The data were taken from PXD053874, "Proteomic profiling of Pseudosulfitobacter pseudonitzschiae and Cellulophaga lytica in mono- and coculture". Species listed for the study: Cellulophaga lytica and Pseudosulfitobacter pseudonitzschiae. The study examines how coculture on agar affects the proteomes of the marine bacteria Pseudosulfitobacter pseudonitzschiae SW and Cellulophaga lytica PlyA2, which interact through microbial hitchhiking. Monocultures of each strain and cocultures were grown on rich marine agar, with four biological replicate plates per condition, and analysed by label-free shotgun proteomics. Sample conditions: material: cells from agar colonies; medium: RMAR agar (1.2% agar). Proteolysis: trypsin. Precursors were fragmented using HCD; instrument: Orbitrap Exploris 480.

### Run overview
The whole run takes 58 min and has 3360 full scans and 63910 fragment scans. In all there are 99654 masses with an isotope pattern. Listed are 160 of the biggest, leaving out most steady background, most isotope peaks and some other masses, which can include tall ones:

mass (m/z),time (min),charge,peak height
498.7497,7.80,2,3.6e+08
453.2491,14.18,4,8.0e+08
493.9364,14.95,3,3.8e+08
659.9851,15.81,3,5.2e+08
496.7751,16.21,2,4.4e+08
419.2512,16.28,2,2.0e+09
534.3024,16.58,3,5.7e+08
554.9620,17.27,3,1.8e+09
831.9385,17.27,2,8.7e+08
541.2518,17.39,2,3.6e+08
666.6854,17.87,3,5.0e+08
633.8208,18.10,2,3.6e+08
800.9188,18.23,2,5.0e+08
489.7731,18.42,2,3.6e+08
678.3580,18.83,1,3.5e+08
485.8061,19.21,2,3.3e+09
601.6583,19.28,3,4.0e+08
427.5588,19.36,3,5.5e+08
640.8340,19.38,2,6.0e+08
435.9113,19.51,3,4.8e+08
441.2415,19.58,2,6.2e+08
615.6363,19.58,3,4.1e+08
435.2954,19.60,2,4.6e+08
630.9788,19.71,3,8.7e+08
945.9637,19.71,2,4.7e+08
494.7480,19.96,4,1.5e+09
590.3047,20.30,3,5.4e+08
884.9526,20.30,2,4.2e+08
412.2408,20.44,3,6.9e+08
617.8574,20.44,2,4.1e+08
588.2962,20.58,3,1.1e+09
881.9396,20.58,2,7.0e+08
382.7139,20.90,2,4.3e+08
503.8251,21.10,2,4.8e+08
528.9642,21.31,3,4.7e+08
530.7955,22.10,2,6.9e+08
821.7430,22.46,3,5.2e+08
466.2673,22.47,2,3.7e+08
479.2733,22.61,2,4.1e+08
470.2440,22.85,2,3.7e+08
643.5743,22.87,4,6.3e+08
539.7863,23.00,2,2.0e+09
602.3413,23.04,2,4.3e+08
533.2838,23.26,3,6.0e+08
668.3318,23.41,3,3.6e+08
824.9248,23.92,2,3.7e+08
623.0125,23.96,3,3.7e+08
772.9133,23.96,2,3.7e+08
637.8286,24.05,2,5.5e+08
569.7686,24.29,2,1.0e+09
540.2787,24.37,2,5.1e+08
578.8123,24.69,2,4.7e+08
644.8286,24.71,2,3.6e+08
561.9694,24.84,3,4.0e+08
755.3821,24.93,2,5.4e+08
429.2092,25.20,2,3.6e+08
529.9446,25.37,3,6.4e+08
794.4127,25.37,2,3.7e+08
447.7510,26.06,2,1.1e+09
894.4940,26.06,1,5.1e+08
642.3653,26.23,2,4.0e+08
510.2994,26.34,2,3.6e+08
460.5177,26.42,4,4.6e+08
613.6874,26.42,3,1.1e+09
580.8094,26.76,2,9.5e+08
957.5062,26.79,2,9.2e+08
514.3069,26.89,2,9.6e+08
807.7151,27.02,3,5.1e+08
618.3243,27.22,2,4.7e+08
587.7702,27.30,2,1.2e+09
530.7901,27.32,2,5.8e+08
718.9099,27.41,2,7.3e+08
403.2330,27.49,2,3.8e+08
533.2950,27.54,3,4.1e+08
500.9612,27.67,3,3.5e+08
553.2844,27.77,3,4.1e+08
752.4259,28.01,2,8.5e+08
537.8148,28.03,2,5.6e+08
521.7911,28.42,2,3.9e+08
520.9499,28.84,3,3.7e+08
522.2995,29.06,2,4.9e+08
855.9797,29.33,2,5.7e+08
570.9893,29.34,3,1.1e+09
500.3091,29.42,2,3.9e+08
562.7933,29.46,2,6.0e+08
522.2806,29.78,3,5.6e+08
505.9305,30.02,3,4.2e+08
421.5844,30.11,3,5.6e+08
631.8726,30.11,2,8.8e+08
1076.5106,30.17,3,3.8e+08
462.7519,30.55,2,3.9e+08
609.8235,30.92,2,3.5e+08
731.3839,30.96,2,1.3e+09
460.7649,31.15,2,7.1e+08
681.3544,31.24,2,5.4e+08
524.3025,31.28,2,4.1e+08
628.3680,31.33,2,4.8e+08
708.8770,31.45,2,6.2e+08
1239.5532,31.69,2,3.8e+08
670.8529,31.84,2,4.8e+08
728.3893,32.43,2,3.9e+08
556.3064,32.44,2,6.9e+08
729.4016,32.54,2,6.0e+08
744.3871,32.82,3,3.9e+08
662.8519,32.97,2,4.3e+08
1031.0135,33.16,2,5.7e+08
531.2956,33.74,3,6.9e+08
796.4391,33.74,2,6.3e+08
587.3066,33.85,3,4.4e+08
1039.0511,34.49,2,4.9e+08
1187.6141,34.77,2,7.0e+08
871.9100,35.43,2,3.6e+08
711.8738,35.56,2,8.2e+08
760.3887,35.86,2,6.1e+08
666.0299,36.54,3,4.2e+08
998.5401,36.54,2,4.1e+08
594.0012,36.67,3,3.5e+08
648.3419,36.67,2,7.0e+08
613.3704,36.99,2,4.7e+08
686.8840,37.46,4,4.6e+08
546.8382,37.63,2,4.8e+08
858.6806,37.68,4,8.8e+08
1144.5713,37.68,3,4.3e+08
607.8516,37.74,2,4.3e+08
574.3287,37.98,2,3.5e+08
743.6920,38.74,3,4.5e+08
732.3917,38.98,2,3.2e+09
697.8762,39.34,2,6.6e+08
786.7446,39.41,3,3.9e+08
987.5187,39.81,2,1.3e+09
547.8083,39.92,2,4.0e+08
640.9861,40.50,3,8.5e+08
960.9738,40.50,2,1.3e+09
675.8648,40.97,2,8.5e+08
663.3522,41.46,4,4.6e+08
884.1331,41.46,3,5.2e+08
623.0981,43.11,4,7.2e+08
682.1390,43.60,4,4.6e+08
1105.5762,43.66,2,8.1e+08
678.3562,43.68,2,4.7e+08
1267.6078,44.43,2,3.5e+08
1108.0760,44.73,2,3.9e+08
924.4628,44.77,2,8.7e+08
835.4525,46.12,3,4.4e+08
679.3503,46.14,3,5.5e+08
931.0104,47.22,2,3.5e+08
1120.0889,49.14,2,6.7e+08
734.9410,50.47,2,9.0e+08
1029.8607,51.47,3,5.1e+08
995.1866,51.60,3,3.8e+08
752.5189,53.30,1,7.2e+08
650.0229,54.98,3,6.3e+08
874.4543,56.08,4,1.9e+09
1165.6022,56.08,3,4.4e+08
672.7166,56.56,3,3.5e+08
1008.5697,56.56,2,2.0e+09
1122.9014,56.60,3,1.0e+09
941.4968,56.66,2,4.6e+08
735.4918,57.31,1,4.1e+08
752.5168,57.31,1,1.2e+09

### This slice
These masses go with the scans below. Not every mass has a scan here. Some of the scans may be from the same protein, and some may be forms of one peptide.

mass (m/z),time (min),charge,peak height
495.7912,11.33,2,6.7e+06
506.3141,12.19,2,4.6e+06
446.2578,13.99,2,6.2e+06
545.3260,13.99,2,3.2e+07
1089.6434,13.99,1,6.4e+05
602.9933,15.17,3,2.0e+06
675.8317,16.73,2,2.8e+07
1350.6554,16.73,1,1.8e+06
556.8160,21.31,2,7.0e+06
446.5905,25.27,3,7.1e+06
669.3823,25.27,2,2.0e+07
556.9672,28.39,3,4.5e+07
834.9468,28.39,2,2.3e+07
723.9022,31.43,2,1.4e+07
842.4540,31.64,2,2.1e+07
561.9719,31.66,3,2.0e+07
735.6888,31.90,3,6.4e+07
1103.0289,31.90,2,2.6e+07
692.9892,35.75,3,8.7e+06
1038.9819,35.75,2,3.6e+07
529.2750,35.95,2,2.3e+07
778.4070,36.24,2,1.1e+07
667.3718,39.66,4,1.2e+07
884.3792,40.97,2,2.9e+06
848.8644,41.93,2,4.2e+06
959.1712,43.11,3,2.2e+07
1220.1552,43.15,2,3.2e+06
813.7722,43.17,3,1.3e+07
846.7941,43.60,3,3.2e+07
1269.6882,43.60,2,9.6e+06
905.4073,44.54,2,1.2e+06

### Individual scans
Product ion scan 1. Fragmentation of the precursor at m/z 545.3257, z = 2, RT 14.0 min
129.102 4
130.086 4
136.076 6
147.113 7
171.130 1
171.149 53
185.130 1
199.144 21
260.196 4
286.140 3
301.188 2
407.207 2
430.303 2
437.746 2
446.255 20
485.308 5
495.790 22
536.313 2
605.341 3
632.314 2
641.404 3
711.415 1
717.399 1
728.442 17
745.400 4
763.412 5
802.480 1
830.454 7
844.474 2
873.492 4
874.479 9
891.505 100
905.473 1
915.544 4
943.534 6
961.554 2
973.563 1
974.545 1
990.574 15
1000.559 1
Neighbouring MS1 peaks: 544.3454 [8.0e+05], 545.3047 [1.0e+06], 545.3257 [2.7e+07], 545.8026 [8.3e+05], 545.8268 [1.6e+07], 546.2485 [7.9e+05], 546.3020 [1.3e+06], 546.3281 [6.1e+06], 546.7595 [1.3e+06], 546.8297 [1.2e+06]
Interpretation: VVYSRPQLK, probability 99%
From: Asparagine synthetase B (Celly_2289, F0RGB8)
Annotation:
147.113,y1
260.196,y2
485.308,y4
641.404,y5
728.442,y6
891.505,y7
446.255,y7²⁺
990.574,y8
495.790,y8²⁺
199.144,b2
605.341,b5
830.454,b7
943.534,b8
129.102,y1-H2O
130.086,y1-NH3
711.415,y6-NH3
873.492,y7-H2O
874.479,y7-NH3
437.746,y7-NH3²⁺
171.149,a2
915.544,a8
407.207,internal-YSR
136.076,immonium Y

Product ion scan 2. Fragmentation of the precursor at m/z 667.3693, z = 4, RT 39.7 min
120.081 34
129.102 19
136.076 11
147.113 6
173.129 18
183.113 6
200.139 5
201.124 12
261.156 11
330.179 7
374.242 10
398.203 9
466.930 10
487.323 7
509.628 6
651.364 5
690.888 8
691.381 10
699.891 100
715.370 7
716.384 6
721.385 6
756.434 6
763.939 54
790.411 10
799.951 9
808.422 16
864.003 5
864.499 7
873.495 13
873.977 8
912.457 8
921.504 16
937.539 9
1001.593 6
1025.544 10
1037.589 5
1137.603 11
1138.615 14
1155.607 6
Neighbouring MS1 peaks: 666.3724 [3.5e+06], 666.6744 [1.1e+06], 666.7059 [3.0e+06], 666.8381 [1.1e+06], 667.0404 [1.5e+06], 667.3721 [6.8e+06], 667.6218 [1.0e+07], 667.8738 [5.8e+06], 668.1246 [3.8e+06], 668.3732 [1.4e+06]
Interpretation: KVTAGTYSLFSIPGDKQWTVILNK, probability 99%
From: Asparagine synthetase B (Celly_2289, F0RGB8)
Annotation:
147.113,y1
261.156,y2
374.242,y3
487.323,y4
651.364,y11²⁺
699.891,y12²⁺
466.930,y12³⁺
756.434,y13²⁺
799.951,y14²⁺
721.385,b7
808.422,b8
921.504,b9
1155.607,b11
129.102,y1-H2O
690.888,y12-H2O²⁺
691.381,y12-NH3²⁺
790.411,b8-H2O
1137.603,b11-H2O
1138.615,b21-NH3²⁺
173.129,internal-VT-CO
183.113,internal-VT-H2O
201.124,internal-VT
398.203,internal-PGDK
120.081,immonium F
136.076,immonium Y

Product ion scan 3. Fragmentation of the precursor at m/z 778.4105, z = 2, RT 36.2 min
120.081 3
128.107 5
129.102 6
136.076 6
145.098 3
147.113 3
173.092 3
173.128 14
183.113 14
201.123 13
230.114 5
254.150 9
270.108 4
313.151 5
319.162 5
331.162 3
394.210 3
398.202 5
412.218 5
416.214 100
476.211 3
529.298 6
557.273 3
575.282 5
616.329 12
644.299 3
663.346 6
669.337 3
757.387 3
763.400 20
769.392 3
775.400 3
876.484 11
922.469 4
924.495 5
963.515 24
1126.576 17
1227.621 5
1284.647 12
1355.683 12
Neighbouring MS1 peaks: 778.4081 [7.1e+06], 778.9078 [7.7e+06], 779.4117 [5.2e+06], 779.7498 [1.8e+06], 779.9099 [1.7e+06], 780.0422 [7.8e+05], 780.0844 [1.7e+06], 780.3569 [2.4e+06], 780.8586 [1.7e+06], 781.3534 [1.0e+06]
Interpretation: VTAGTYSLFSIPGDK, probability 90%
From: Asparagine synthetase B (Celly_2289, F0RGB8)
Annotation:
147.113,y1
319.162,y3
416.214,y4
529.298,y5
616.329,y6
763.400,y7
876.484,y8
963.515,y9
1126.576,y10
1227.621,y11
1284.647,y12
1355.683,y13
201.123,b2
129.102,y1-H2O
398.202,y4-H2O
669.337,y13-H2O²⁺
183.113,b2-H2O
254.150,b3-H2O
412.218,b5-H2O
575.282,b6-H2O
775.400,b8-H2O
922.469,b9-H2O
173.128,a2
769.392,precursor-H2O²⁺
145.098,internal-TA-CO
173.092,internal-TA
230.114,internal-TAG
270.108,internal-PGD
331.162,internal-TAGT
120.081,immonium F
136.076,immonium Y

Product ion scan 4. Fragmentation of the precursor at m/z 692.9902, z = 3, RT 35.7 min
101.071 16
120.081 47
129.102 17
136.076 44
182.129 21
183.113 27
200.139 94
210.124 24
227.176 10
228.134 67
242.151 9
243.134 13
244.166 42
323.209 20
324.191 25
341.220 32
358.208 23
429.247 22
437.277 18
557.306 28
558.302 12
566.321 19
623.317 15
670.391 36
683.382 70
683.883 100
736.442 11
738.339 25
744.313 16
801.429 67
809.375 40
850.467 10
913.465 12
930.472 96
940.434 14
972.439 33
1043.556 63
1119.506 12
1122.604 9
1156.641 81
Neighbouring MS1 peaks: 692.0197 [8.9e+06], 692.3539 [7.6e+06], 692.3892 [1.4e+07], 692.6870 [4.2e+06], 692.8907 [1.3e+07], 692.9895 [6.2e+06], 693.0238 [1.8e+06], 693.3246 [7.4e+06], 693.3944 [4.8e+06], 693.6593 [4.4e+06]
Interpretation: TGANEAAEITFYADTNFGGK, probability 90%
From: Asparagine synthetase B (Celly_2289, F0RGB8)
Annotation:
623.317,y6
738.339,y7
809.375,y8
972.439,y9
1119.506,y10
744.313,b8
129.102,y1-H2O
940.434,b10-H2O
120.081,immonium F
136.076,immonium Y
Looks chimeric with: QVLLEMLQANPK/2 at m/z 692.39, with b2 228.134, y2 244.166, y3 358.208, y4 429.247, y5 557.306, y7 801.429, y8 930.472, y9 1043.556, y10 1156.641

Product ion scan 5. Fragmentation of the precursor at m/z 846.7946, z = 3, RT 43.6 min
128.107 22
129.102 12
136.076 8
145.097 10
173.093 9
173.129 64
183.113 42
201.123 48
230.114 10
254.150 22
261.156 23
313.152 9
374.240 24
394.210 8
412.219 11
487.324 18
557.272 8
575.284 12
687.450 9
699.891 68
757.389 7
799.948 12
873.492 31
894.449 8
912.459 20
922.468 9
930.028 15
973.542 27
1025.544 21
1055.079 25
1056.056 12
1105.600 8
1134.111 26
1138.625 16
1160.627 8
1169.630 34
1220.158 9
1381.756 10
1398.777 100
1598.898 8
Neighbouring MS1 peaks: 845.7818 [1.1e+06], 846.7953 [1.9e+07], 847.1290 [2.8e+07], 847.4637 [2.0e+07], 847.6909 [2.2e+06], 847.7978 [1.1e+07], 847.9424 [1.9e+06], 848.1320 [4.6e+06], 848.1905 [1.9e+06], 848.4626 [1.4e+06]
Compared with scan 2, this peptide measures about 128.09 Da lighter. Recurring here: scan 2's y2, y3, y4, y12²⁺ and y14²⁺.
Interpretation: VTAGTYSLFSIPGDKQWTVILNK, probability 99%
From: Asparagine synthetase B (Celly_2289, F0RGB8)
Annotation:
261.156,y2
374.240,y3
487.324,y4
687.450,y6
1398.777,y12
699.891,y12²⁺
1598.898,y14
799.948,y14²⁺
873.492,y15²⁺
930.028,y16²⁺
973.542,y17²⁺
1055.079,y18²⁺
1105.600,y19²⁺
1134.111,y20²⁺
1169.630,y21²⁺
1220.158,y22²⁺
201.123,b2
129.102,y1-H2O
1381.756,y12-NH3
1160.627,y21-H2O²⁺
183.113,b2-H2O
254.150,b3-H2O
412.219,b5-H2O
575.284,b6-H2O
922.468,b9-H2O
173.129,a2
145.097,internal-TA-CO
173.093,internal-TA
230.114,internal-TAG
136.076,immonium Y

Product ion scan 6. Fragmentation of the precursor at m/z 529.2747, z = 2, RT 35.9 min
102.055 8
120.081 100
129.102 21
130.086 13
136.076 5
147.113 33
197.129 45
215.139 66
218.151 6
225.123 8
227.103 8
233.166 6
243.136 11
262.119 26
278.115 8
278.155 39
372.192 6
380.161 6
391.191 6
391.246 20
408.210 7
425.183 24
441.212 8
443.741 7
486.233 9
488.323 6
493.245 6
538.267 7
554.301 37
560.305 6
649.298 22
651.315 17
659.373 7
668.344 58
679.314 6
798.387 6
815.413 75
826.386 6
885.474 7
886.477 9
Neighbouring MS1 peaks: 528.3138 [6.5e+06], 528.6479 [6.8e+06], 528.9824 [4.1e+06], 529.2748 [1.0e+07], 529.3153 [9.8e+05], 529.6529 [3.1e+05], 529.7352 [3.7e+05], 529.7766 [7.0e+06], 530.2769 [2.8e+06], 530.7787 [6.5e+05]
Interpretation: ELFNYLMK, probability 99%
From: Kynureninase (kynU, F0RAN9)
Annotation:
147.113,y1
278.155,y2
554.301,y4
668.344,y5
815.413,y6
408.210,y6²⁺
243.136,b2
129.102,y1-H2O
130.086,y1-NH3
651.315,y5-NH3
798.387,y6-NH3
225.123,b2-H2O
372.192,b3-H2O
486.233,b4-H2O
649.298,b5-H2O
102.055,a1
215.139,a2
262.119,internal-FN
278.115,internal-NY
425.183,internal-FNY
538.267,internal-LFNY
120.081,immonium F
136.076,immonium Y
Looks chimeric with: LFKVPLPEVLNDAK/3 at m/z 528.31, with y2 218.151, b4 488.323, y5 560.305, y6 659.373, y8 885.474

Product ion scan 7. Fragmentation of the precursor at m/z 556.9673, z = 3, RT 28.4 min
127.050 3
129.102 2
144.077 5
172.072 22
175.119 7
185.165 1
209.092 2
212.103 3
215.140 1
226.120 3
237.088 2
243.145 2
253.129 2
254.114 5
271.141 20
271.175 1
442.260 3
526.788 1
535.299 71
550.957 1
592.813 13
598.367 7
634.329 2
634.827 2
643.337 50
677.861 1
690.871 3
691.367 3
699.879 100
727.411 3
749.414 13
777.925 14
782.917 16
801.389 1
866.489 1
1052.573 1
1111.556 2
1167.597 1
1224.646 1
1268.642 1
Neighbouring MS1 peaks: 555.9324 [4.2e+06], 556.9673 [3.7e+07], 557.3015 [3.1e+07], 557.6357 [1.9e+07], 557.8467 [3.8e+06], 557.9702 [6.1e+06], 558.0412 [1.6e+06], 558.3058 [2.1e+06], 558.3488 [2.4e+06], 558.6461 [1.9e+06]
Interpretation: NGVITDWREPNVIR, probability 99%
From: Kynureninase (kynU, F0RAN9)
Annotation:
175.119,y1
598.367,y5
727.411,y6
442.260,y7²⁺
535.299,y8²⁺
592.813,y9²⁺
643.337,y10²⁺
699.879,y11²⁺
749.414,y12²⁺
777.925,y13²⁺
172.072,b2
271.141,b3
271.175,y2-NH3
866.489,y7-NH3
1052.573,y8-NH3
526.788,y8-NH3²⁺
1167.597,y9-NH3
1268.642,y10-NH3
634.329,y10-H2O²⁺
634.827,y10-NH3²⁺
690.871,y11-H2O²⁺
691.367,y11-NH3²⁺
253.129,b3-H2O
254.114,b3-NH3
144.077,a2
243.145,a3
550.957,precursor-H2O³⁺
212.103,internal-PN
215.140,internal-IT

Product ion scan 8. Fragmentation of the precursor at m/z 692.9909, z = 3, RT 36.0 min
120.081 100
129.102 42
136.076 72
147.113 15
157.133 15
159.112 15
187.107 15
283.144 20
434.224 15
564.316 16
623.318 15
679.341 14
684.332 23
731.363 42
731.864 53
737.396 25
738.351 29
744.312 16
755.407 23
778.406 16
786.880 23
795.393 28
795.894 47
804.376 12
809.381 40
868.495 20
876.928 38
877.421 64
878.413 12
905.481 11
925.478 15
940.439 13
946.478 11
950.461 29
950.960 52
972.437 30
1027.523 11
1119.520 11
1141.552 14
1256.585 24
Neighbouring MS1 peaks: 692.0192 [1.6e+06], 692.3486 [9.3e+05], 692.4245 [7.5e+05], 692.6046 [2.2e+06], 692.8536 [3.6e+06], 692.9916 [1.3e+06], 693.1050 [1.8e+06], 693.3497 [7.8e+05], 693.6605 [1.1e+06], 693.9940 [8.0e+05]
The same precursor as scan 4 and at about the same time. Recurring here: that scan's b8, y6, y7, y8, y9 and y10.
Interpretation: TGANEAAEITFYADTNFGGK, probability 90%
From: Asparagine synthetase B (Celly_2289, F0RGB8)
Annotation:
147.113,y1
623.318,y6
738.351,y7
809.381,y8
972.437,y9
1119.520,y10
744.312,b8
129.102,y1-H2O
187.107,y2-NH3
940.439,b10-H2O
120.081,immonium F
136.076,immonium Y

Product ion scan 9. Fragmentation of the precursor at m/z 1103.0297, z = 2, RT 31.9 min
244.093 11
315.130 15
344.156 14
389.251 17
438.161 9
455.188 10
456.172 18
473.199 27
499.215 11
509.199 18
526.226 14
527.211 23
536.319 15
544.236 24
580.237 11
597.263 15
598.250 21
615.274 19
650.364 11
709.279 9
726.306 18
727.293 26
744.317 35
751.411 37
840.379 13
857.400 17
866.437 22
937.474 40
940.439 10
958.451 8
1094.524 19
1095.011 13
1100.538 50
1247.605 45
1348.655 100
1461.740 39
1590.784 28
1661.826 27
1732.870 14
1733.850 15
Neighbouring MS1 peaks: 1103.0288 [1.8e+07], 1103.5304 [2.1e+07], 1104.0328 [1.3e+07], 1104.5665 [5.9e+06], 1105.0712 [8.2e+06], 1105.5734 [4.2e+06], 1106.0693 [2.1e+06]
Compared with scan 8, the neutral mass is about 128.09 Da heavier. The peaks in common include scan 8's b8. Shifted by that mass: that scan's y6 to 751.411 (y7 here), y7 to 866.437 (y8 here), y8 to 937.474 (y9 here), y9 to 1100.538 (y10 here), y10 to 1247.605 (y11 here).
Interpretation: TGANEAAEITFYADTNFGGKK, probability 99%
From: Asparagine synthetase B (Celly_2289, F0RGB8)
Annotation:
389.251,y4
536.319,y5
650.364,y6
751.411,y7
866.437,y8
937.474,y9
1100.538,y10
1247.605,y11
1348.655,y12
1461.740,y13
1590.784,y14
1661.826,y15
1732.870,y16
344.156,b4
473.199,b5
544.236,b6
615.274,b7
744.317,b8
857.400,b9
958.451,b10
455.188,b5-H2O
456.172,b5-NH3
526.226,b6-H2O
527.211,b6-NH3
597.263,b7-H2O
598.250,b7-NH3
726.306,b8-H2O
727.293,b8-NH3
840.379,b9-NH3
940.439,b10-H2O
1094.524,precursor-NH3²⁺
244.093,internal-NE
315.130,internal-ANE

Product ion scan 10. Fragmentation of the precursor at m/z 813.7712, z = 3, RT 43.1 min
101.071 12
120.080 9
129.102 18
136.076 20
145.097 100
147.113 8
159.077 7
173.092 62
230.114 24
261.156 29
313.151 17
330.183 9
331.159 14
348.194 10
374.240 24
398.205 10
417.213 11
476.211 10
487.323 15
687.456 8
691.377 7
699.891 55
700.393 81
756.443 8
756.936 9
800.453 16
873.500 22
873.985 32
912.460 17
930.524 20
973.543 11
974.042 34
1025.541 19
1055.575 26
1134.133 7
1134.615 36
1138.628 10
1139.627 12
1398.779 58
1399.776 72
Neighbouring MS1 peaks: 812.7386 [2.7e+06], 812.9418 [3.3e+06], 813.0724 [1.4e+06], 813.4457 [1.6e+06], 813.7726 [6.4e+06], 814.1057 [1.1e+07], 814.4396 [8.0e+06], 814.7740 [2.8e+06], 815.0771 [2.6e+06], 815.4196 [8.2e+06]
Compared with scan 5, the neutral mass is about 99.07 Da lighter. Recurring here: scan 5's y2, y3, y4, y12, y12²⁺ and y17²⁺.
Interpretation: TAGTYSLFSIPGDKQWTVILNK, probability 99%
From: Asparagine synthetase B (Celly_2289, F0RGB8)
Annotation:
147.113,y1
261.156,y2
374.240,y3
487.323,y4
1398.779,y12
699.891,y12²⁺
973.543,y17²⁺
173.092,b2
230.114,b3
331.159,b4
129.102,y1-H2O
691.377,y12-NH3²⁺
313.151,b4-H2O
476.211,b5-H2O
145.097,a2
159.077,internal-GT
330.183,internal-SLF-H2O
348.194,internal-SLF
398.205,internal-PGDK
101.071,immonium Q
120.080,immonium F
136.076,immonium Y
700.393,y12²⁺ M+1
1399.776,y12 M+1

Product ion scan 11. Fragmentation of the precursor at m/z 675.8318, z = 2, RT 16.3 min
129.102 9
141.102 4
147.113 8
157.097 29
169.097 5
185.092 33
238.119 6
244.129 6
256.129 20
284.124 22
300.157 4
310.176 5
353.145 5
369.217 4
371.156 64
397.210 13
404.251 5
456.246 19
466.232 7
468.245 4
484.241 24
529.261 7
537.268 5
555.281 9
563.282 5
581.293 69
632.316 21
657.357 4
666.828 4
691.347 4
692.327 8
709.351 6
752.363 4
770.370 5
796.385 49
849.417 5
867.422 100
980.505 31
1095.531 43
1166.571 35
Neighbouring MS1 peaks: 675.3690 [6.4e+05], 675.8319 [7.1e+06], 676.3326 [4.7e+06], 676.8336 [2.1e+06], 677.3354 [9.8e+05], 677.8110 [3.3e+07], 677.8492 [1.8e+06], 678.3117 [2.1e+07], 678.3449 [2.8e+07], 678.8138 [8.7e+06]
Interpretation: SPADIASQPSSYK, probability 99%
From: Asparagine synthetase B (Celly_2289, F0RGB8)
Annotation:
147.113,y1
310.176,y2
397.210,y3
581.293,y5
709.351,y6
796.385,y7
980.505,y9
1095.531,y10
1166.571,y11
632.316,y12²⁺
185.092,b2
256.129,b3
371.156,b4
484.241,b5
555.281,b6
770.370,b8
867.422,b9
129.102,y1-H2O
563.282,y5-H2O
691.347,y6-H2O
692.327,y6-NH3
238.119,b3-H2O
353.145,b4-H2O
466.232,b5-H2O
537.268,b6-H2O
752.363,b8-H2O
849.417,b9-H2O
157.097,a2
456.246,a5
666.828,precursor-H2O²⁺
141.102,internal-PA-CO
169.097,internal-PA
284.124,internal-PAD
300.157,internal-ADI
468.245,internal-PADIA

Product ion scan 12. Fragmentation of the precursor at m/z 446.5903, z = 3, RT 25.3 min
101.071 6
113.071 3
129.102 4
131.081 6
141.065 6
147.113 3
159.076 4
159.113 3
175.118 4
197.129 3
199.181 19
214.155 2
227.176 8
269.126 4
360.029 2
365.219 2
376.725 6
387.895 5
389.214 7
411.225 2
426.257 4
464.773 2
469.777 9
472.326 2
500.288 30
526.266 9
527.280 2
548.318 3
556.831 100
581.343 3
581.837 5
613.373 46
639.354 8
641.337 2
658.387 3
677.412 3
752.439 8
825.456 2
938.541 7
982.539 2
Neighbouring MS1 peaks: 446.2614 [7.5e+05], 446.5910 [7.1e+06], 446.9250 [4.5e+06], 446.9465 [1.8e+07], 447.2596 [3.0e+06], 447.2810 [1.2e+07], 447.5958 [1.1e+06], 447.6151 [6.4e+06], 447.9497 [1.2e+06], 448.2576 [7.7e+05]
Interpretation: GTQLSVLLHGQGK, probability 99%
From: Kynureninase (kynU, F0RAN9)
Annotation:
147.113,y1
389.214,y4
526.266,y5
639.354,y6
752.439,y7
376.725,y7²⁺
426.257,y8²⁺
938.541,y9
469.777,y9²⁺
159.076,b2
129.102,y1-H2O
581.343,y11-H2O²⁺
581.837,y11-NH3²⁺
141.065,b2-H2O
269.126,b3-H2O
131.081,a2
101.071,immonium Q

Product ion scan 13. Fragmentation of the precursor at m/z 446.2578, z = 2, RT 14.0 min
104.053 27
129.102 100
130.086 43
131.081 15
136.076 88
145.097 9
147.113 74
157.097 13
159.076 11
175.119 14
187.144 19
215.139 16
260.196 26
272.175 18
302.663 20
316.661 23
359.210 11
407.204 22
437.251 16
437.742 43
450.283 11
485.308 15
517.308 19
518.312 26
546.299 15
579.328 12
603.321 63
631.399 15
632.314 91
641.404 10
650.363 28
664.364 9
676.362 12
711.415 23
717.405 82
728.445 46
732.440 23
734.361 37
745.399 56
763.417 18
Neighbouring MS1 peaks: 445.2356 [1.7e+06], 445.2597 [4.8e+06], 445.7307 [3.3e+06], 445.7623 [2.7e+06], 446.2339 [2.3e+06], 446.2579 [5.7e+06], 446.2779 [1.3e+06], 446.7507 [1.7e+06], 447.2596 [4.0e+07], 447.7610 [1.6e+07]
Against scan 1, this peptide measures about 198.14 Da lighter. The two peak together, so the shorter may have broken off the longer in the ion source. The peaks in common include that scan's y1, y2, y4, y5 and y6. Shifted by that mass: that scan's b5 to 407.204 (b3 here), b7 to 632.314 (b5 here), b8 to 745.399 (b6 here).
Interpretation: YSRPQLK, probability 98%
From: Asparagine synthetase B (Celly_2289, F0RGB8)
Annotation:
147.113,y1
260.196,y2
485.308,y4
641.404,y5
728.445,y6
407.204,b3
632.314,b5
316.661,b5²⁺
745.399,b6
129.102,y1-H2O
130.086,y1-NH3
711.415,y6-NH3
717.405,a6
437.251,precursor-H2O²⁺
437.742,precursor-NH3²⁺
136.076,immonium Y

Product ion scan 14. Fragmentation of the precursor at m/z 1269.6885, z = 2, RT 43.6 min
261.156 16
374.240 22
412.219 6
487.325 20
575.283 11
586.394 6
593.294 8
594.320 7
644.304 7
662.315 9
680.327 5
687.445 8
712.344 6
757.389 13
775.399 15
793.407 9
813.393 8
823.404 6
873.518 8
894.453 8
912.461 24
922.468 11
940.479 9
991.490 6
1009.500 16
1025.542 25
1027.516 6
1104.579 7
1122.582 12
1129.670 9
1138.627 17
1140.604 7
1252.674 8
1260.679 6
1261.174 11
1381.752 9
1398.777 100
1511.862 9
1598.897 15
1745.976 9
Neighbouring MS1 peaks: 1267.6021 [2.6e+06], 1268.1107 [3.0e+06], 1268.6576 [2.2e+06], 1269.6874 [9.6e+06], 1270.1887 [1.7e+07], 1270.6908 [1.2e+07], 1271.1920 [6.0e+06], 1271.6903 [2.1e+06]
The same neutral mass as scan 5, in a different charge state and at about the same time. Shared peaks include that scan's y2, y3, y4, y6, y12 and y14.
Interpretation: VTAGTYSLFSIPGDKQWTVILNK, probability 99%
From: Asparagine synthetase B (Celly_2289, F0RGB8)
Annotation:
261.156,y2
374.240,y3
487.325,y4
586.394,y5
687.445,y6
873.518,y7
1129.670,y9
1398.777,y12
1511.862,y13
1598.897,y14
1745.976,y15
593.294,b6
680.327,b7
793.407,b8
940.479,b9
1027.516,b10
1140.604,b11
1381.752,y12-NH3
412.219,b5-H2O
575.283,b6-H2O
662.315,b7-H2O
775.399,b8-H2O
922.468,b9-H2O
1009.500,b10-H2O
1122.582,b11-H2O
1260.679,precursor-H2O²⁺
1261.174,precursor-NH3²⁺
712.344,internal-PGDKQW

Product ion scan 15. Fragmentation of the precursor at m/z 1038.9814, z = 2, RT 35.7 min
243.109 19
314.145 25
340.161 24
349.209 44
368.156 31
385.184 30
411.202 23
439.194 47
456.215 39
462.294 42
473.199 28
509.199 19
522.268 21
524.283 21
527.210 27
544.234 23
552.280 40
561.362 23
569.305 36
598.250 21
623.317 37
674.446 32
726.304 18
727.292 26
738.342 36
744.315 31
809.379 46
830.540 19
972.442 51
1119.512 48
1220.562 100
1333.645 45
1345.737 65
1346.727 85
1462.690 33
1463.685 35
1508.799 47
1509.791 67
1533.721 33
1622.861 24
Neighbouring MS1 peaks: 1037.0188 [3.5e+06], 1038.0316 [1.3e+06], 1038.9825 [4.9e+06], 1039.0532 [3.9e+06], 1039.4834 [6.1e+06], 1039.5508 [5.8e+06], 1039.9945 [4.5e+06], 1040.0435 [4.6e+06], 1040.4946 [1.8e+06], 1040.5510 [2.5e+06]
Same neutral mass as scan 4, in a different charge state and at about the same time. The peaks in common include that scan's b8, y6, y7, y8, y9 and y10.
Interpretation: TGANEAAEITFYADTNFGGK, probability 99%
From: Asparagine synthetase B (Celly_2289, F0RGB8)
Annotation:
522.268,y5
623.317,y6
738.342,y7
809.379,y8
972.442,y9
1119.512,y10
1220.562,y11
1333.645,y12
1462.690,y13
1533.721,y14
473.199,b5
544.234,b6
744.315,b8
527.210,b6-NH3
598.250,b7-NH3
726.304,b8-H2O
727.292,b8-NH3
243.109,internal-GAN
1463.685,y13 M+1

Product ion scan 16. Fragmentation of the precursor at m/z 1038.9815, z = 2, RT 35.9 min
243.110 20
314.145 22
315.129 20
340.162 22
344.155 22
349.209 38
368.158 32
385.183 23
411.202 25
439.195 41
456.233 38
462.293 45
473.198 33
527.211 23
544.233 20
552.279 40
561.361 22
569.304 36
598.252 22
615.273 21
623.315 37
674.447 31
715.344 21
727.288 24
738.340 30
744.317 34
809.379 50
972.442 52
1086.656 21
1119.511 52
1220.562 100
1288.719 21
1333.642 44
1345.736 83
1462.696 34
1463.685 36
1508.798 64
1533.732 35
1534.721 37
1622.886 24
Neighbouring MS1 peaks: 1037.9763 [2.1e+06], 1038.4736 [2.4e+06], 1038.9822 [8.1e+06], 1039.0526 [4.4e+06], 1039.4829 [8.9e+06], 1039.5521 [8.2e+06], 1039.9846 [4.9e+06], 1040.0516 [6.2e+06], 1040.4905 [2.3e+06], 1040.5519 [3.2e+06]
The same precursor as scan 15 and at about the same time. Recurring here: scan 15's y7, y8, y9, y10, y11, y12, y13 and y14.
Interpretation: TGANEAAEITFYADTNFGGK, probability 99%
From: Asparagine synthetase B (Celly_2289, F0RGB8)
Annotation:
623.315,y6
738.340,y7
809.379,y8
972.442,y9
1119.511,y10
1220.562,y11
1333.642,y12
1462.696,y13
1533.732,y14
344.155,b4
473.198,b5
544.233,b6
615.273,b7
744.317,b8
527.211,b6-NH3
598.252,b7-NH3
727.288,b8-NH3
243.110,internal-GAN
315.129,internal-ANE

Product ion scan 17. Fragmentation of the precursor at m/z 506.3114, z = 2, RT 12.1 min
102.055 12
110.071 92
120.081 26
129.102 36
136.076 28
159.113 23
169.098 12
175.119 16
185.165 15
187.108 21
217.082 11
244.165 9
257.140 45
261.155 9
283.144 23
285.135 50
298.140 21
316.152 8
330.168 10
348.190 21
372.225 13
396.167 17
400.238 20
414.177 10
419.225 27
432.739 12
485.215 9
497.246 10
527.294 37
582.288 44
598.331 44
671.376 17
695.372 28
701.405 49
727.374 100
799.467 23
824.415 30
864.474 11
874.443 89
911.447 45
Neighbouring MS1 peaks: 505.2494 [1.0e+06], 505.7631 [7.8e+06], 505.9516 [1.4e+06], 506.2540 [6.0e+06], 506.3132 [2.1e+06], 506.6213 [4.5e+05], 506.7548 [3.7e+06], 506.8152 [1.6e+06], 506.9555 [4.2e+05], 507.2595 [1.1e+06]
Interpretation: LVKDLAPAGK, probability 90%
From: Asparagine synthetase B (Celly_2289, F0RGB8)
Annotation:
372.225,y4
671.376,y7
799.467,y8
400.238,y8²⁺
129.102,y1-H2O
187.108,y2-NH3
185.165,a2
Looks chimeric with: VSELYASNK/2 at m/z 505.76, with y2 261.155, b3 316.152, y3 348.190, y4 419.225, y5 582.288, y6 695.372, y7 824.415, y8 911.447

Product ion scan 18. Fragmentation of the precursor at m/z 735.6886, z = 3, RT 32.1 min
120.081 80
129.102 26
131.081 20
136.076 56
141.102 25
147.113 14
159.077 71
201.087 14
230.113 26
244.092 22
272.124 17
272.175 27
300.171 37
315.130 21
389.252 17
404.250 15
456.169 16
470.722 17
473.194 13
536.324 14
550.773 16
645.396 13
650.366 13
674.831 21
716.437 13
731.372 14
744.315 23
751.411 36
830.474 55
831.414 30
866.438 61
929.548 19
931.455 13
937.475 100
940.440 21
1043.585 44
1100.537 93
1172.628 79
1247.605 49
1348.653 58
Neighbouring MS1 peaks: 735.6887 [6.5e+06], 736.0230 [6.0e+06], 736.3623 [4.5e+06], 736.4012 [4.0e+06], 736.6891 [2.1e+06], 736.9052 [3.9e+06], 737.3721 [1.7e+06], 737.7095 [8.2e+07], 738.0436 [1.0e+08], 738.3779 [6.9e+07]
Same neutral mass as scan 9, in a different charge state and at about the same time. Shared peaks include that scan's y5, y6, y7, y8, y9, y10, y11 and y12.
Interpretation: TGANEAAEITFYADTNFGGKK, probability 99%
From: Asparagine synthetase B (Celly_2289, F0RGB8)
Annotation:
147.113,y1
389.252,y4
536.324,y5
650.366,y6
751.411,y7
866.438,y8
937.475,y9
1100.537,y10
550.773,y10²⁺
1247.605,y11
1348.653,y12
674.831,y12²⁺
731.372,y13²⁺
831.414,y15²⁺
931.455,y17²⁺
159.077,b2
230.113,b3
744.315,b8
129.102,y1-H2O
456.169,b5-NH3
940.440,b10-H2O
131.081,a2
201.087,internal-EA
244.092,internal-NE
272.124,internal-EAA
315.130,internal-ANE
120.081,immonium F
136.076,immonium Y
Looks chimeric with: LWENVNALQSGLK/2 at m/z 736.40, with b2 300.171, y4 404.250, y6 645.396, y8 830.474, y9 929.548, y10 1043.585, y11 1172.628

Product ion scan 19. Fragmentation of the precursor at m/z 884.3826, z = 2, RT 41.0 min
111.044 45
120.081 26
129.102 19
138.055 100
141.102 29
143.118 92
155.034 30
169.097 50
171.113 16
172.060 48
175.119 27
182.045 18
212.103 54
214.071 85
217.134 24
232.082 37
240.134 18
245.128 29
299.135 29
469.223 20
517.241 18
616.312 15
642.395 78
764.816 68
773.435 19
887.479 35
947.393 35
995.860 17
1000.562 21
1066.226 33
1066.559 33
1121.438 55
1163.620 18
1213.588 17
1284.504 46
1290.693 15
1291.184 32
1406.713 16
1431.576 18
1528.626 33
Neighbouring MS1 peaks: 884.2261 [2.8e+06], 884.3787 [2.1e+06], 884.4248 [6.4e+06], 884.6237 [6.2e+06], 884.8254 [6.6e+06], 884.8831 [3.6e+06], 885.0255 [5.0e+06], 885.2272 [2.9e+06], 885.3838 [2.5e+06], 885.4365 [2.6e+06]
Interpretation: APAPFYC[+71.0371]SFEDMYR, probability 90%
From: Kynureninase (kynU, F0RAN9)
Annotation:
175.119,y1
469.223,y3
947.393,y7
1121.438,y8
1284.504,y9
1431.576,y10
1528.626,y11
764.816,y11²⁺
169.097,b2
240.134,b3
141.102,a2
120.081,immonium F

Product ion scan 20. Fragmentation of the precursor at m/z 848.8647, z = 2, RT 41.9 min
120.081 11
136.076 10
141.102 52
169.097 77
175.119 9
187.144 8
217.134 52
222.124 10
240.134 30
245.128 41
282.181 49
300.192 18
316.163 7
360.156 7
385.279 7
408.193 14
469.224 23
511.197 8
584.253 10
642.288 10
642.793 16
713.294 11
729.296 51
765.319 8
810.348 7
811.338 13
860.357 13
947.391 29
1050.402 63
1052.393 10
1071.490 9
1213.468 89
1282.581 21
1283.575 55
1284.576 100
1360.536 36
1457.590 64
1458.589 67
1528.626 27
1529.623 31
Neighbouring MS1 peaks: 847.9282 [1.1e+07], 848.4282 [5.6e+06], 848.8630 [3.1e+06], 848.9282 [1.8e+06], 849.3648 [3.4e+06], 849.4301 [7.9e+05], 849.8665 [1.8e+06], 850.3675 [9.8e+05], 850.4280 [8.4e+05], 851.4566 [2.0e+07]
Compared with scan 19, this peptide measures about 71.04 Da lighter. The peaks in common include that scan's y1, y3, y7 and y11. Moved by the same mass: that scan's b3 to 169.097 (b2 here).
Interpretation: PAPFYC[+71.0371]SFEDMYR, probability 90%
From: Kynureninase (kynU, F0RAN9)
Annotation:
175.119,y1
469.224,y3
584.253,y4
713.294,y5
860.357,y6
947.391,y7
1528.626,y11
169.097,b2
141.102,a2
316.163,internal-APF
408.193,internal-PFY
120.081,immonium F
136.076,immonium Y
1529.623,y11 M+1

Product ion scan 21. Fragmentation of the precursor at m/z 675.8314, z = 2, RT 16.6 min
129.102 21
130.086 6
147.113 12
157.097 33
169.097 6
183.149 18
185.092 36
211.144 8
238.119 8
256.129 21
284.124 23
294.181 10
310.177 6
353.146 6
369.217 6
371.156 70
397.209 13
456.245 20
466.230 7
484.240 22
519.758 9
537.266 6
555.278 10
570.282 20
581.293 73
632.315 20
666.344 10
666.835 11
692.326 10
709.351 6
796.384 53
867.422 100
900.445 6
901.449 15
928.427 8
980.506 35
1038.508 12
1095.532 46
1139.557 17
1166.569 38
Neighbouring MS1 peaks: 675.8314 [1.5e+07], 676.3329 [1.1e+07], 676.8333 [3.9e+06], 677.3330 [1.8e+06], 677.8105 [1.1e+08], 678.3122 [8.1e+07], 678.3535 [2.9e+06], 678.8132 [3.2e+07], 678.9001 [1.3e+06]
Same precursor as scan 11 and at about the same time. The peaks in common include scan 11's y3, y5, y6, y7, y9, y10, y11 and y12²⁺.
Interpretation: SPADIASQPSSYK, probability 99%
From: Asparagine synthetase B (Celly_2289, F0RGB8)
Annotation:
147.113,y1
310.177,y2
397.209,y3
581.293,y5
709.351,y6
796.384,y7
980.506,y9
1095.532,y10
1166.569,y11
632.315,y12²⁺
185.092,b2
256.129,b3
371.156,b4
484.240,b5
555.278,b6
867.422,b9
129.102,y1-H2O
130.086,y1-NH3
692.326,y6-NH3
238.119,b3-H2O
353.146,b4-H2O
466.230,b5-H2O
537.266,b6-H2O
157.097,a2
456.245,a5
169.097,internal-PA
284.124,internal-PAD

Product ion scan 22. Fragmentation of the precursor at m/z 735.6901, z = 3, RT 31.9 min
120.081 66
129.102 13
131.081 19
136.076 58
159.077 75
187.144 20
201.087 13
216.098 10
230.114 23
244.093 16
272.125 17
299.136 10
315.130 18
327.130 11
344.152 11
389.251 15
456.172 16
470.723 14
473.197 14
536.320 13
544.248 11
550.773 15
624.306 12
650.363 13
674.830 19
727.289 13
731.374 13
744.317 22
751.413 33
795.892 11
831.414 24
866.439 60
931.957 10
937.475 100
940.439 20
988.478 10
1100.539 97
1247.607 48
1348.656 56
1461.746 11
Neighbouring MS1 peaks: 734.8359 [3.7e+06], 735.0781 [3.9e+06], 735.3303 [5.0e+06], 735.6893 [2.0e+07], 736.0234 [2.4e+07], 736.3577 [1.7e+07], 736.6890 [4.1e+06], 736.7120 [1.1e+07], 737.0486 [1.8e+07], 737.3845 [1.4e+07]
Same neutral mass as scan 9, in a different charge state and at about the same time. The peaks in common include that scan's y6, y7, y8, y9, y10, y11, y12 and y13.
Interpretation: TGANEAAEITFYADTNFGGKK, probability 99%
From: Asparagine synthetase B (Celly_2289, F0RGB8)
Annotation:
389.251,y4
536.320,y5
650.363,y6
751.413,y7
866.439,y8
937.475,y9
1100.539,y10
550.773,y10²⁺
1247.607,y11
624.306,y11²⁺
1348.656,y12
674.830,y12²⁺
1461.746,y13
731.374,y13²⁺
795.892,y14²⁺
831.414,y15²⁺
988.478,y18²⁺
159.077,b2
230.114,b3
473.197,b5
744.317,b8
129.102,y1-H2O
327.130,b4-NH3
456.172,b5-NH3
727.289,b8-NH3
940.439,b10-H2O
131.081,a2
201.087,internal-EA
216.098,internal-TN
244.093,internal-NE
272.125,internal-EAA
315.130,internal-ANE
120.081,immonium F
136.076,immonium Y

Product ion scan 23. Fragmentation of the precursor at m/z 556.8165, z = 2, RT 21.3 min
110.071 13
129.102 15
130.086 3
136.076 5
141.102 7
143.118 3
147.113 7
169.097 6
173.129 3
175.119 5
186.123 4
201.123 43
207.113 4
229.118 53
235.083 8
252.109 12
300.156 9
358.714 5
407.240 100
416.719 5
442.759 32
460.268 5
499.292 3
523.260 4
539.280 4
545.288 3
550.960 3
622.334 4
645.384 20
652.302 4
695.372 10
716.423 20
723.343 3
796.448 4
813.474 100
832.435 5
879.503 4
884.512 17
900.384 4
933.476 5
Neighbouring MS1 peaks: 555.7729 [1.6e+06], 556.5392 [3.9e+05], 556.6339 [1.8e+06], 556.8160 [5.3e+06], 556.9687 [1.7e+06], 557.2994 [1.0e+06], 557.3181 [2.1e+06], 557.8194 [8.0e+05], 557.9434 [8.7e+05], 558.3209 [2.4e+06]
Interpretation: DLAPAGKVWR, probability 99%
From: Asparagine synthetase B (Celly_2289, F0RGB8)
Annotation:
175.119,y1
460.268,y3
645.384,y5
716.423,y6
358.714,y6²⁺
813.474,y7
407.240,y7²⁺
884.512,y8
442.759,y8²⁺
229.118,b2
300.156,b3
796.448,y7-NH3
201.123,a2
141.102,internal-AP-CO
169.097,internal-AP
186.123,internal-GK
Looks chimeric with: NHTVAVLTHSYLNAK/3 at m/z 556.64, with y1 147.113, b2 252.109, b5 523.260, b6 622.334, y6 695.372, y7 832.435, y8 933.476

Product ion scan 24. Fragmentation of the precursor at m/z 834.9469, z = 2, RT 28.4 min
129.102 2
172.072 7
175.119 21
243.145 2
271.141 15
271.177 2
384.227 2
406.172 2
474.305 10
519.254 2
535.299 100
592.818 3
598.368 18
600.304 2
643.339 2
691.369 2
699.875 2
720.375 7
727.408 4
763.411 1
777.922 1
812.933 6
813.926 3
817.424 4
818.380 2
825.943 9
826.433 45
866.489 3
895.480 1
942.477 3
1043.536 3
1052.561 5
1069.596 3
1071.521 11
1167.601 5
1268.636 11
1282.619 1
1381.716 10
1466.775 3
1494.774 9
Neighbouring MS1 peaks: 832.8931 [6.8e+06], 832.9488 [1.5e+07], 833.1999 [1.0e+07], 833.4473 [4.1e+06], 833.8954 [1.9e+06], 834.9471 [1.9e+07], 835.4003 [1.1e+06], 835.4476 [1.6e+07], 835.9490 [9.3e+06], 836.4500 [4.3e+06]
Same neutral mass as scan 7, at another charge and at about the same time. Recurring here: scan 7's y1, y5, y6, y8²⁺, y9²⁺, y10²⁺, y11²⁺ and y13²⁺.
Interpretation: NGVITDWREPNVIR, probability 99%
From: Kynureninase (kynU, F0RAN9)
Annotation:
175.119,y1
598.368,y5
727.408,y6
1069.596,y8
535.299,y8²⁺
592.818,y9²⁺
643.339,y10²⁺
699.875,y11²⁺
777.922,y13²⁺
172.072,b2
271.141,b3
384.227,b4
600.304,b6
942.477,b8
1071.521,b9
1282.619,b11
1494.774,b13
271.177,y2-NH3
866.489,y7-NH3
1052.561,y8-NH3
1167.601,y9-NH3
1268.636,y10-NH3
1381.716,y11-NH3
691.369,y11-NH3²⁺
243.145,a3
1466.775,a13
825.943,precursor-H2O²⁺
826.433,precursor-NH3²⁺

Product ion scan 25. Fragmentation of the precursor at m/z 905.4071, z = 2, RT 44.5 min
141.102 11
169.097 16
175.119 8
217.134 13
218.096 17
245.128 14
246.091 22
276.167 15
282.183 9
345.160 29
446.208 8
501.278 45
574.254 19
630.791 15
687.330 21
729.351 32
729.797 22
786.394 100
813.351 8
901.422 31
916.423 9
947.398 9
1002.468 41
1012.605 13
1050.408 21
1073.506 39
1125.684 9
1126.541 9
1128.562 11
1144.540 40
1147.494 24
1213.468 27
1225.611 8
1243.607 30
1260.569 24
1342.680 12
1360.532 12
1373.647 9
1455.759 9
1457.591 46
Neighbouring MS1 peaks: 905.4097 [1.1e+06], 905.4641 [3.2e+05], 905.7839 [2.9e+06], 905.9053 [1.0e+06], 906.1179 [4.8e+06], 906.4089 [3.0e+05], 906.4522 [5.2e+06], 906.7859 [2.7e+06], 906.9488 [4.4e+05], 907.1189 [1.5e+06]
Relative to scan 19, the neutral mass is about 42.05 Da heavier. Recurring here: that scan's y1 and y7. Moved by the same mass: that scan's b3 to 282.183.
Interpretation: LAPAPFYCSFEDMYR, probability 90%
From: Kynureninase (kynU, F0RAN9)
Annotation:
175.119,y1
947.398,y7
1050.408,y8
1213.468,y9
1360.532,y10
1457.591,y11
813.351,y13²⁺
282.183,b3

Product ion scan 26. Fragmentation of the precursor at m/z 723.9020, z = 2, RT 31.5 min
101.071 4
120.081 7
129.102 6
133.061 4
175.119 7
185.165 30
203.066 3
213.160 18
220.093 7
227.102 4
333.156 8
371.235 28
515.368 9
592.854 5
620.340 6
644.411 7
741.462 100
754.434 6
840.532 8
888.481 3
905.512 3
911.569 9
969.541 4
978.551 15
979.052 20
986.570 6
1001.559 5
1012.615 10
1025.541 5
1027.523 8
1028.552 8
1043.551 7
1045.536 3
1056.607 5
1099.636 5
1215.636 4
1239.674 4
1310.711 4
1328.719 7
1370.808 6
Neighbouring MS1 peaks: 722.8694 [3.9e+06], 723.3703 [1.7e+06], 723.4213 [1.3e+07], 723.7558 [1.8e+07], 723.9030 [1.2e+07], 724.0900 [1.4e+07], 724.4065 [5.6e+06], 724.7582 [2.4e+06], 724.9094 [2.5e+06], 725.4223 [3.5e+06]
Interpretation: FGQILKEGILQSN, probability 90%
From: Kynureninase (kynU, F0RAN9)
Annotation:
133.061,y1
220.093,y2
888.481,y8
1001.559,y9
333.156,b3
986.570,b9
203.066,y2-NH3
969.541,b9-NH3
101.071,immonium Q
120.081,immonium F
Looks chimeric with: IVFTSLHGTSITAVPEVLKR/3 at m/z 723.42, with y1 175.119, b2 213.160, y4 515.368, y5 644.411, y6 741.462, y7 840.532, y8 911.569, y9 1012.615, b10 1043.551, b13 1328.719, y13 1370.808

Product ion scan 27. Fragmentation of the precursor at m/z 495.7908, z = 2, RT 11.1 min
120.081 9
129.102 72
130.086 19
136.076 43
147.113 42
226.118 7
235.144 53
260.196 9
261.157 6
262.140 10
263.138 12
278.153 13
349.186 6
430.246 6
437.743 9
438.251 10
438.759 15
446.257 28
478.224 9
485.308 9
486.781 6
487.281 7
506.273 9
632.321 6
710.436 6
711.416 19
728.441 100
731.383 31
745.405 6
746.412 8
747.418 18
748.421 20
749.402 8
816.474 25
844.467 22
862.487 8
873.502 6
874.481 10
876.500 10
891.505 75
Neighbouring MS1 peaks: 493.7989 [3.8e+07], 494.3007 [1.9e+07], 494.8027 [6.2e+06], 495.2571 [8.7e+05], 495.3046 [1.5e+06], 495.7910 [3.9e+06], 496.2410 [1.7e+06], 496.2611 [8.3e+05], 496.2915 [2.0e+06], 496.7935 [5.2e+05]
Against scan 13, this peptide measures about 99.07 Da heavier. The peaks in common include that scan's y1, y2, y4 and y6. Moved by the same mass: scan 13's b3 to 506.273 (b4 here), b5 to 731.383 (b6 here), b6 to 844.467 (b7 here).
Interpretation: VYSRPQLK, probability 99%
From: Asparagine synthetase B (Celly_2289, F0RGB8)
Annotation:
147.113,y1
260.196,y2
485.308,y4
728.441,y6
891.505,y7
446.257,y7²⁺
263.138,b2
506.273,b4
731.383,b6
844.467,b7
129.102,y1-H2O
130.086,y1-NH3
710.436,y6-H2O
711.416,y6-NH3
873.502,y7-H2O
874.481,y7-NH3
437.743,y7-NH3²⁺
235.144,a2
816.474,a7
486.781,precursor-H2O²⁺
487.281,precursor-NH3²⁺
226.118,internal-PQ
136.076,immonium Y

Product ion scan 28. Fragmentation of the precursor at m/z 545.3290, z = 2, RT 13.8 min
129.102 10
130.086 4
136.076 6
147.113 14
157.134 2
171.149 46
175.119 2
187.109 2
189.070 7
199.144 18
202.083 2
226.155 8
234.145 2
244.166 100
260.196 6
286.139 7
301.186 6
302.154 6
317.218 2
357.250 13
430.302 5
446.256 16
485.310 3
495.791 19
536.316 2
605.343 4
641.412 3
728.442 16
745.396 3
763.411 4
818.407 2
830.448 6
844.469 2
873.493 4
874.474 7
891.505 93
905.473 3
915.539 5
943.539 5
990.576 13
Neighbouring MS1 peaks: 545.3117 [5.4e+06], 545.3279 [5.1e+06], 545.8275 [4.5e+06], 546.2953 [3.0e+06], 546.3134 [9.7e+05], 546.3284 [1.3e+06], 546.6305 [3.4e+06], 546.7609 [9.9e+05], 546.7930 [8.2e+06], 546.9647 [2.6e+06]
The same precursor as scan 1 and at about the same time. Shared peaks include that scan's y2, y4, y5, y6, y7, y7²⁺, y8 and y8²⁺.
Interpretation: VVYSRPQLK, probability 90%
From: Asparagine synthetase B (Celly_2289, F0RGB8)
Annotation:
147.113,y1
260.196,y2
485.310,y4
641.412,y5
728.442,y6
891.505,y7
446.256,y7²⁺
990.576,y8
495.791,y8²⁺
199.144,b2
605.343,b5
830.448,b7
943.539,b8
129.102,y1-H2O
130.086,y1-NH3
873.493,y7-H2O
874.474,y7-NH3
171.149,a2
915.539,a8
536.316,precursor-H2O²⁺
136.076,immonium Y

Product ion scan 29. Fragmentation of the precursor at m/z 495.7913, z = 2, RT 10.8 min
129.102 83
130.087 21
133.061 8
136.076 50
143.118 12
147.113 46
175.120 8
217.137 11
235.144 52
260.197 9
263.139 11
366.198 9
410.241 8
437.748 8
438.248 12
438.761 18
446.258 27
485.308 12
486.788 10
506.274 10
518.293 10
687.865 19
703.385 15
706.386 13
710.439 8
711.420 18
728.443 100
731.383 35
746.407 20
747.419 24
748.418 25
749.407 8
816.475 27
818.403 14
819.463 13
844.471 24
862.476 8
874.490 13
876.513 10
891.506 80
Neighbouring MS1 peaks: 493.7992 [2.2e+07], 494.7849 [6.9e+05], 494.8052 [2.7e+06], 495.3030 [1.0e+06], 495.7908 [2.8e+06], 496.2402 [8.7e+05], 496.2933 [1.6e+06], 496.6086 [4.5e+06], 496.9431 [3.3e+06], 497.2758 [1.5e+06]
The same precursor as scan 27 and at about the same time. Recurring here: scan 27's b6, b7, y1, y2, y4, y6, y7 and y7²⁺.
Interpretation: VYSRPQLK, probability 98%
From: Asparagine synthetase B (Celly_2289, F0RGB8)
Annotation:
147.113,y1
260.197,y2
485.308,y4
728.443,y6
891.506,y7
446.258,y7²⁺
263.139,b2
506.274,b4
731.383,b6
366.198,b6²⁺
844.471,b7
129.102,y1-H2O
130.087,y1-NH3
710.439,y6-H2O
711.420,y6-NH3
437.748,y7-NH3²⁺
235.144,a2
703.385,a6
816.475,a7
486.788,precursor-H2O²⁺
136.076,immonium Y

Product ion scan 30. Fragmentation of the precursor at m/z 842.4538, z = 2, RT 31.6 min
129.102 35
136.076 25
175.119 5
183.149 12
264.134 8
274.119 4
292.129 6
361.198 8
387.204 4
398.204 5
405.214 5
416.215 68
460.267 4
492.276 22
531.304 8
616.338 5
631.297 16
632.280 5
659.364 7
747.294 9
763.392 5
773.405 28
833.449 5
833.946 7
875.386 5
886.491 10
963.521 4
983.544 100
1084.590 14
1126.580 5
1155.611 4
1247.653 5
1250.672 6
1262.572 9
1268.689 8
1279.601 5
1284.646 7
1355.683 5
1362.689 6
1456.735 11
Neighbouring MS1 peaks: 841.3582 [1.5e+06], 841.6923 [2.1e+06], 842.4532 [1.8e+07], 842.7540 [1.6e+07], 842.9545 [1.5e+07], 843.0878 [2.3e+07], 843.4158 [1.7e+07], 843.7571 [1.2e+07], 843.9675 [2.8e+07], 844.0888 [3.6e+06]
Against scan 3, the neutral mass is about 128.09 Da heavier. Shared peaks include scan 3's y4, y6, y7, y9, y10, y12 and y13.
Interpretation: KVTAGTYSLFSIPGDK, probability 99%
From: Asparagine synthetase B (Celly_2289, F0RGB8)
Annotation:
416.215,y4
616.338,y6
763.392,y7
963.521,y9
1126.580,y10
1284.646,y12
1355.683,y13
1456.735,y14
1155.611,b11
1268.689,b12
129.102,y1-H2O
398.204,y4-H2O
1250.672,b12-H2O
833.449,precursor-H2O²⁺
833.946,precursor-NH3²⁺
136.076,immonium Y

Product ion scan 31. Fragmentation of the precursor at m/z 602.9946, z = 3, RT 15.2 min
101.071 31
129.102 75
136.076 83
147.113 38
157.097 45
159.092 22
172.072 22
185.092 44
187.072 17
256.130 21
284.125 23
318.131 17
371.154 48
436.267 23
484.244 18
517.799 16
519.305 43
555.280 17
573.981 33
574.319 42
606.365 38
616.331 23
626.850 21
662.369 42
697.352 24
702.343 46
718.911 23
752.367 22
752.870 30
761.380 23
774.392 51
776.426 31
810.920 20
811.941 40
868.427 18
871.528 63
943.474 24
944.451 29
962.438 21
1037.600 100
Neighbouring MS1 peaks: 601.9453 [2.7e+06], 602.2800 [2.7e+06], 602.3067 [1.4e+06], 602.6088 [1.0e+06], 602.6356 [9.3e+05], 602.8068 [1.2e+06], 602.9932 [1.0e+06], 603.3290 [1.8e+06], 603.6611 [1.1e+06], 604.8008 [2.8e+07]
Relative to scan 11, this peptide measures about 456.31 Da heavier. Shared peaks include that scan's b2, b3, b4, b5, b6 and y1. Moved by the same mass: scan 11's y5 to 1037.600 (y9 here).
Interpretation: SPADIASQPSSYKISKK, probability 90%
From: Asparagine synthetase B (Celly_2289, F0RGB8)
Annotation:
147.113,y1
1037.600,y9
519.305,y9²⁺
626.850,y11²⁺
662.369,y12²⁺
718.911,y13²⁺
776.426,y14²⁺
811.941,y15²⁺
573.981,y16³⁺
185.092,b2
256.130,b3
371.154,b4
484.244,b5
555.280,b6
129.102,y1-H2O
752.367,b8-H2O
157.097,a2
187.072,internal-AD
284.125,internal-PAD
101.071,immonium Q
136.076,immonium Y
574.319,y16³⁺ M+1

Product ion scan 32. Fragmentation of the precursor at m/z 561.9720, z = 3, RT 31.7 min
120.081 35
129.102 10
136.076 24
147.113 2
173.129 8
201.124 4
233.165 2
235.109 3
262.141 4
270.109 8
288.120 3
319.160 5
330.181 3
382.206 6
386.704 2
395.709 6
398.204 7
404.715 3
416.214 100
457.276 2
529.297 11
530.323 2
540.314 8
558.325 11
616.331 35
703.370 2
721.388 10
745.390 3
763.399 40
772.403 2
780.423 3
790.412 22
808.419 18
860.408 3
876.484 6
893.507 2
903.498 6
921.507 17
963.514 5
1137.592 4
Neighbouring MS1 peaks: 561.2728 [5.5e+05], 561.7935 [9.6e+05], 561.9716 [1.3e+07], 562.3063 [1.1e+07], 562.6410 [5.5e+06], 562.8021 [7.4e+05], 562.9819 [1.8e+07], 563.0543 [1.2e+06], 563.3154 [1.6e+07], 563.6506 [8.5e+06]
The same neutral mass as scan 30, in a different charge state and at about the same time. The peaks in common include scan 30's y4, y6, y7 and y9.
Interpretation: KVTAGTYSLFSIPGDK, probability 99%
From: Asparagine synthetase B (Celly_2289, F0RGB8)
Annotation:
147.113,y1
262.141,y2
319.160,y3
416.214,y4
529.297,y5
616.331,y6
763.399,y7
382.206,y7²⁺
876.484,y8
963.514,y9
457.276,b5
558.325,b6
721.388,b7
808.419,b8
404.715,b8²⁺
921.507,b9
129.102,y1-H2O
398.204,y4-H2O
745.390,y7-H2O
540.314,b6-H2O
703.370,b7-H2O
790.412,b8-H2O
395.709,b8-H2O²⁺
903.498,b9-H2O
1137.592,b11-H2O
780.423,a8
893.507,a9
173.129,internal-VT-CO
201.124,internal-VT
235.109,internal-FS
270.109,internal-PGD
120.081,immonium F
136.076,immonium Y

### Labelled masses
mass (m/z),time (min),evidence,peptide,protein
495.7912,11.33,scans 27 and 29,VYSRPQLK,Asparagine synthetase B (F0RGB8)
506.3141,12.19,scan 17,LVKDLAPAGK,Asparagine synthetase B (F0RGB8)
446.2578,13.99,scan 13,YSRPQLK,Asparagine synthetase B (F0RGB8)
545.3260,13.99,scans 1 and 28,VVYSRPQLK,Asparagine synthetase B (F0RGB8)
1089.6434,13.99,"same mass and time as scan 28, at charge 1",VVYSRPQLK,Asparagine synthetase B (F0RGB8)
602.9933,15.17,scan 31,SPADIASQPSSYKISKK,Asparagine synthetase B (F0RGB8)
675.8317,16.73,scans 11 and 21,SPADIASQPSSYK,Asparagine synthetase B (F0RGB8)
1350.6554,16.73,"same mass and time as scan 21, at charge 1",SPADIASQPSSYK,Asparagine synthetase B (F0RGB8)
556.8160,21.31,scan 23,DLAPAGKVWR,Asparagine synthetase B (F0RGB8)
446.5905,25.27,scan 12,GTQLSVLLHGQGK,kynU
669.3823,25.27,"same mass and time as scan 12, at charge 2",GTQLSVLLHGQGK,kynU
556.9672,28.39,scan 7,NGVITDWREPNVIR,kynU
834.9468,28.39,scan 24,NGVITDWREPNVIR,kynU
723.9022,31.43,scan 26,FGQILKEGILQSN,kynU
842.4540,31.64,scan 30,KVTAGTYSLFSIPGDK,Asparagine synthetase B (F0RGB8)
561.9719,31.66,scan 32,KVTAGTYSLFSIPGDK,Asparagine synthetase B (F0RGB8)
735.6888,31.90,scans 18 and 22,TGANEAAEITFYADTNFGGKK,Asparagine synthetase B (F0RGB8)
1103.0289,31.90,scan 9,TGANEAAEITFYADTNFGGKK,Asparagine synthetase B (F0RGB8)
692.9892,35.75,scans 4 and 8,TGANEAAEITFYADTNFGGK,Asparagine synthetase B (F0RGB8)
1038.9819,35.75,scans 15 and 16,TGANEAAEITFYADTNFGGK,Asparagine synthetase B (F0RGB8)
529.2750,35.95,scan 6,ELFNYLMK,kynU
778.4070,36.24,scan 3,VTAGTYSLFSIPGDK,Asparagine synthetase B (F0RGB8)
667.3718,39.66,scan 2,KVTAGTYSLFSIPGDKQWTVILNK,Asparagine synthetase B (F0RGB8)
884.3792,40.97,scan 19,APAPFYC[+71.0371]SFEDMYR,kynU
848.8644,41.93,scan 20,PAPFYC[+71.0371]SFEDMYR,kynU
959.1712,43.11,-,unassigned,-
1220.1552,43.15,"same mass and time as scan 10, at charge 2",TAGTYSLFSIPGDKQWTVILNK,Asparagine synthetase B (F0RGB8)
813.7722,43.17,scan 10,TAGTYSLFSIPGDKQWTVILNK,Asparagine synthetase B (F0RGB8)
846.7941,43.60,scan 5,VTAGTYSLFSIPGDKQWTVILNK,Asparagine synthetase B (F0RGB8)
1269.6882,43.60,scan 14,VTAGTYSLFSIPGDKQWTVILNK,Asparagine synthetase B (F0RGB8)
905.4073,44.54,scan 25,LAPAPFYCSFEDMYR,kynU

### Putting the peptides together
- Scans 1, 2, 3, 4, 5, 8, 9, 10, 11, 13, 14, 15, 16, 17, 18, 21, 22, 23, 27, 28, 29, 30, 31 and 32: 14 peptides of Asparagine synthetase B (Celly_2289, F0RGB8). These scans cover residues 31-47, 51-59 and 62-118 of its 177 residues.
- Scans 6, 7, 12, 19, 20, 24, 25 and 26: 7 peptides of Kynureninase (kynU, F0RAN9). These scans cover residues 362-424 of its 424 residues.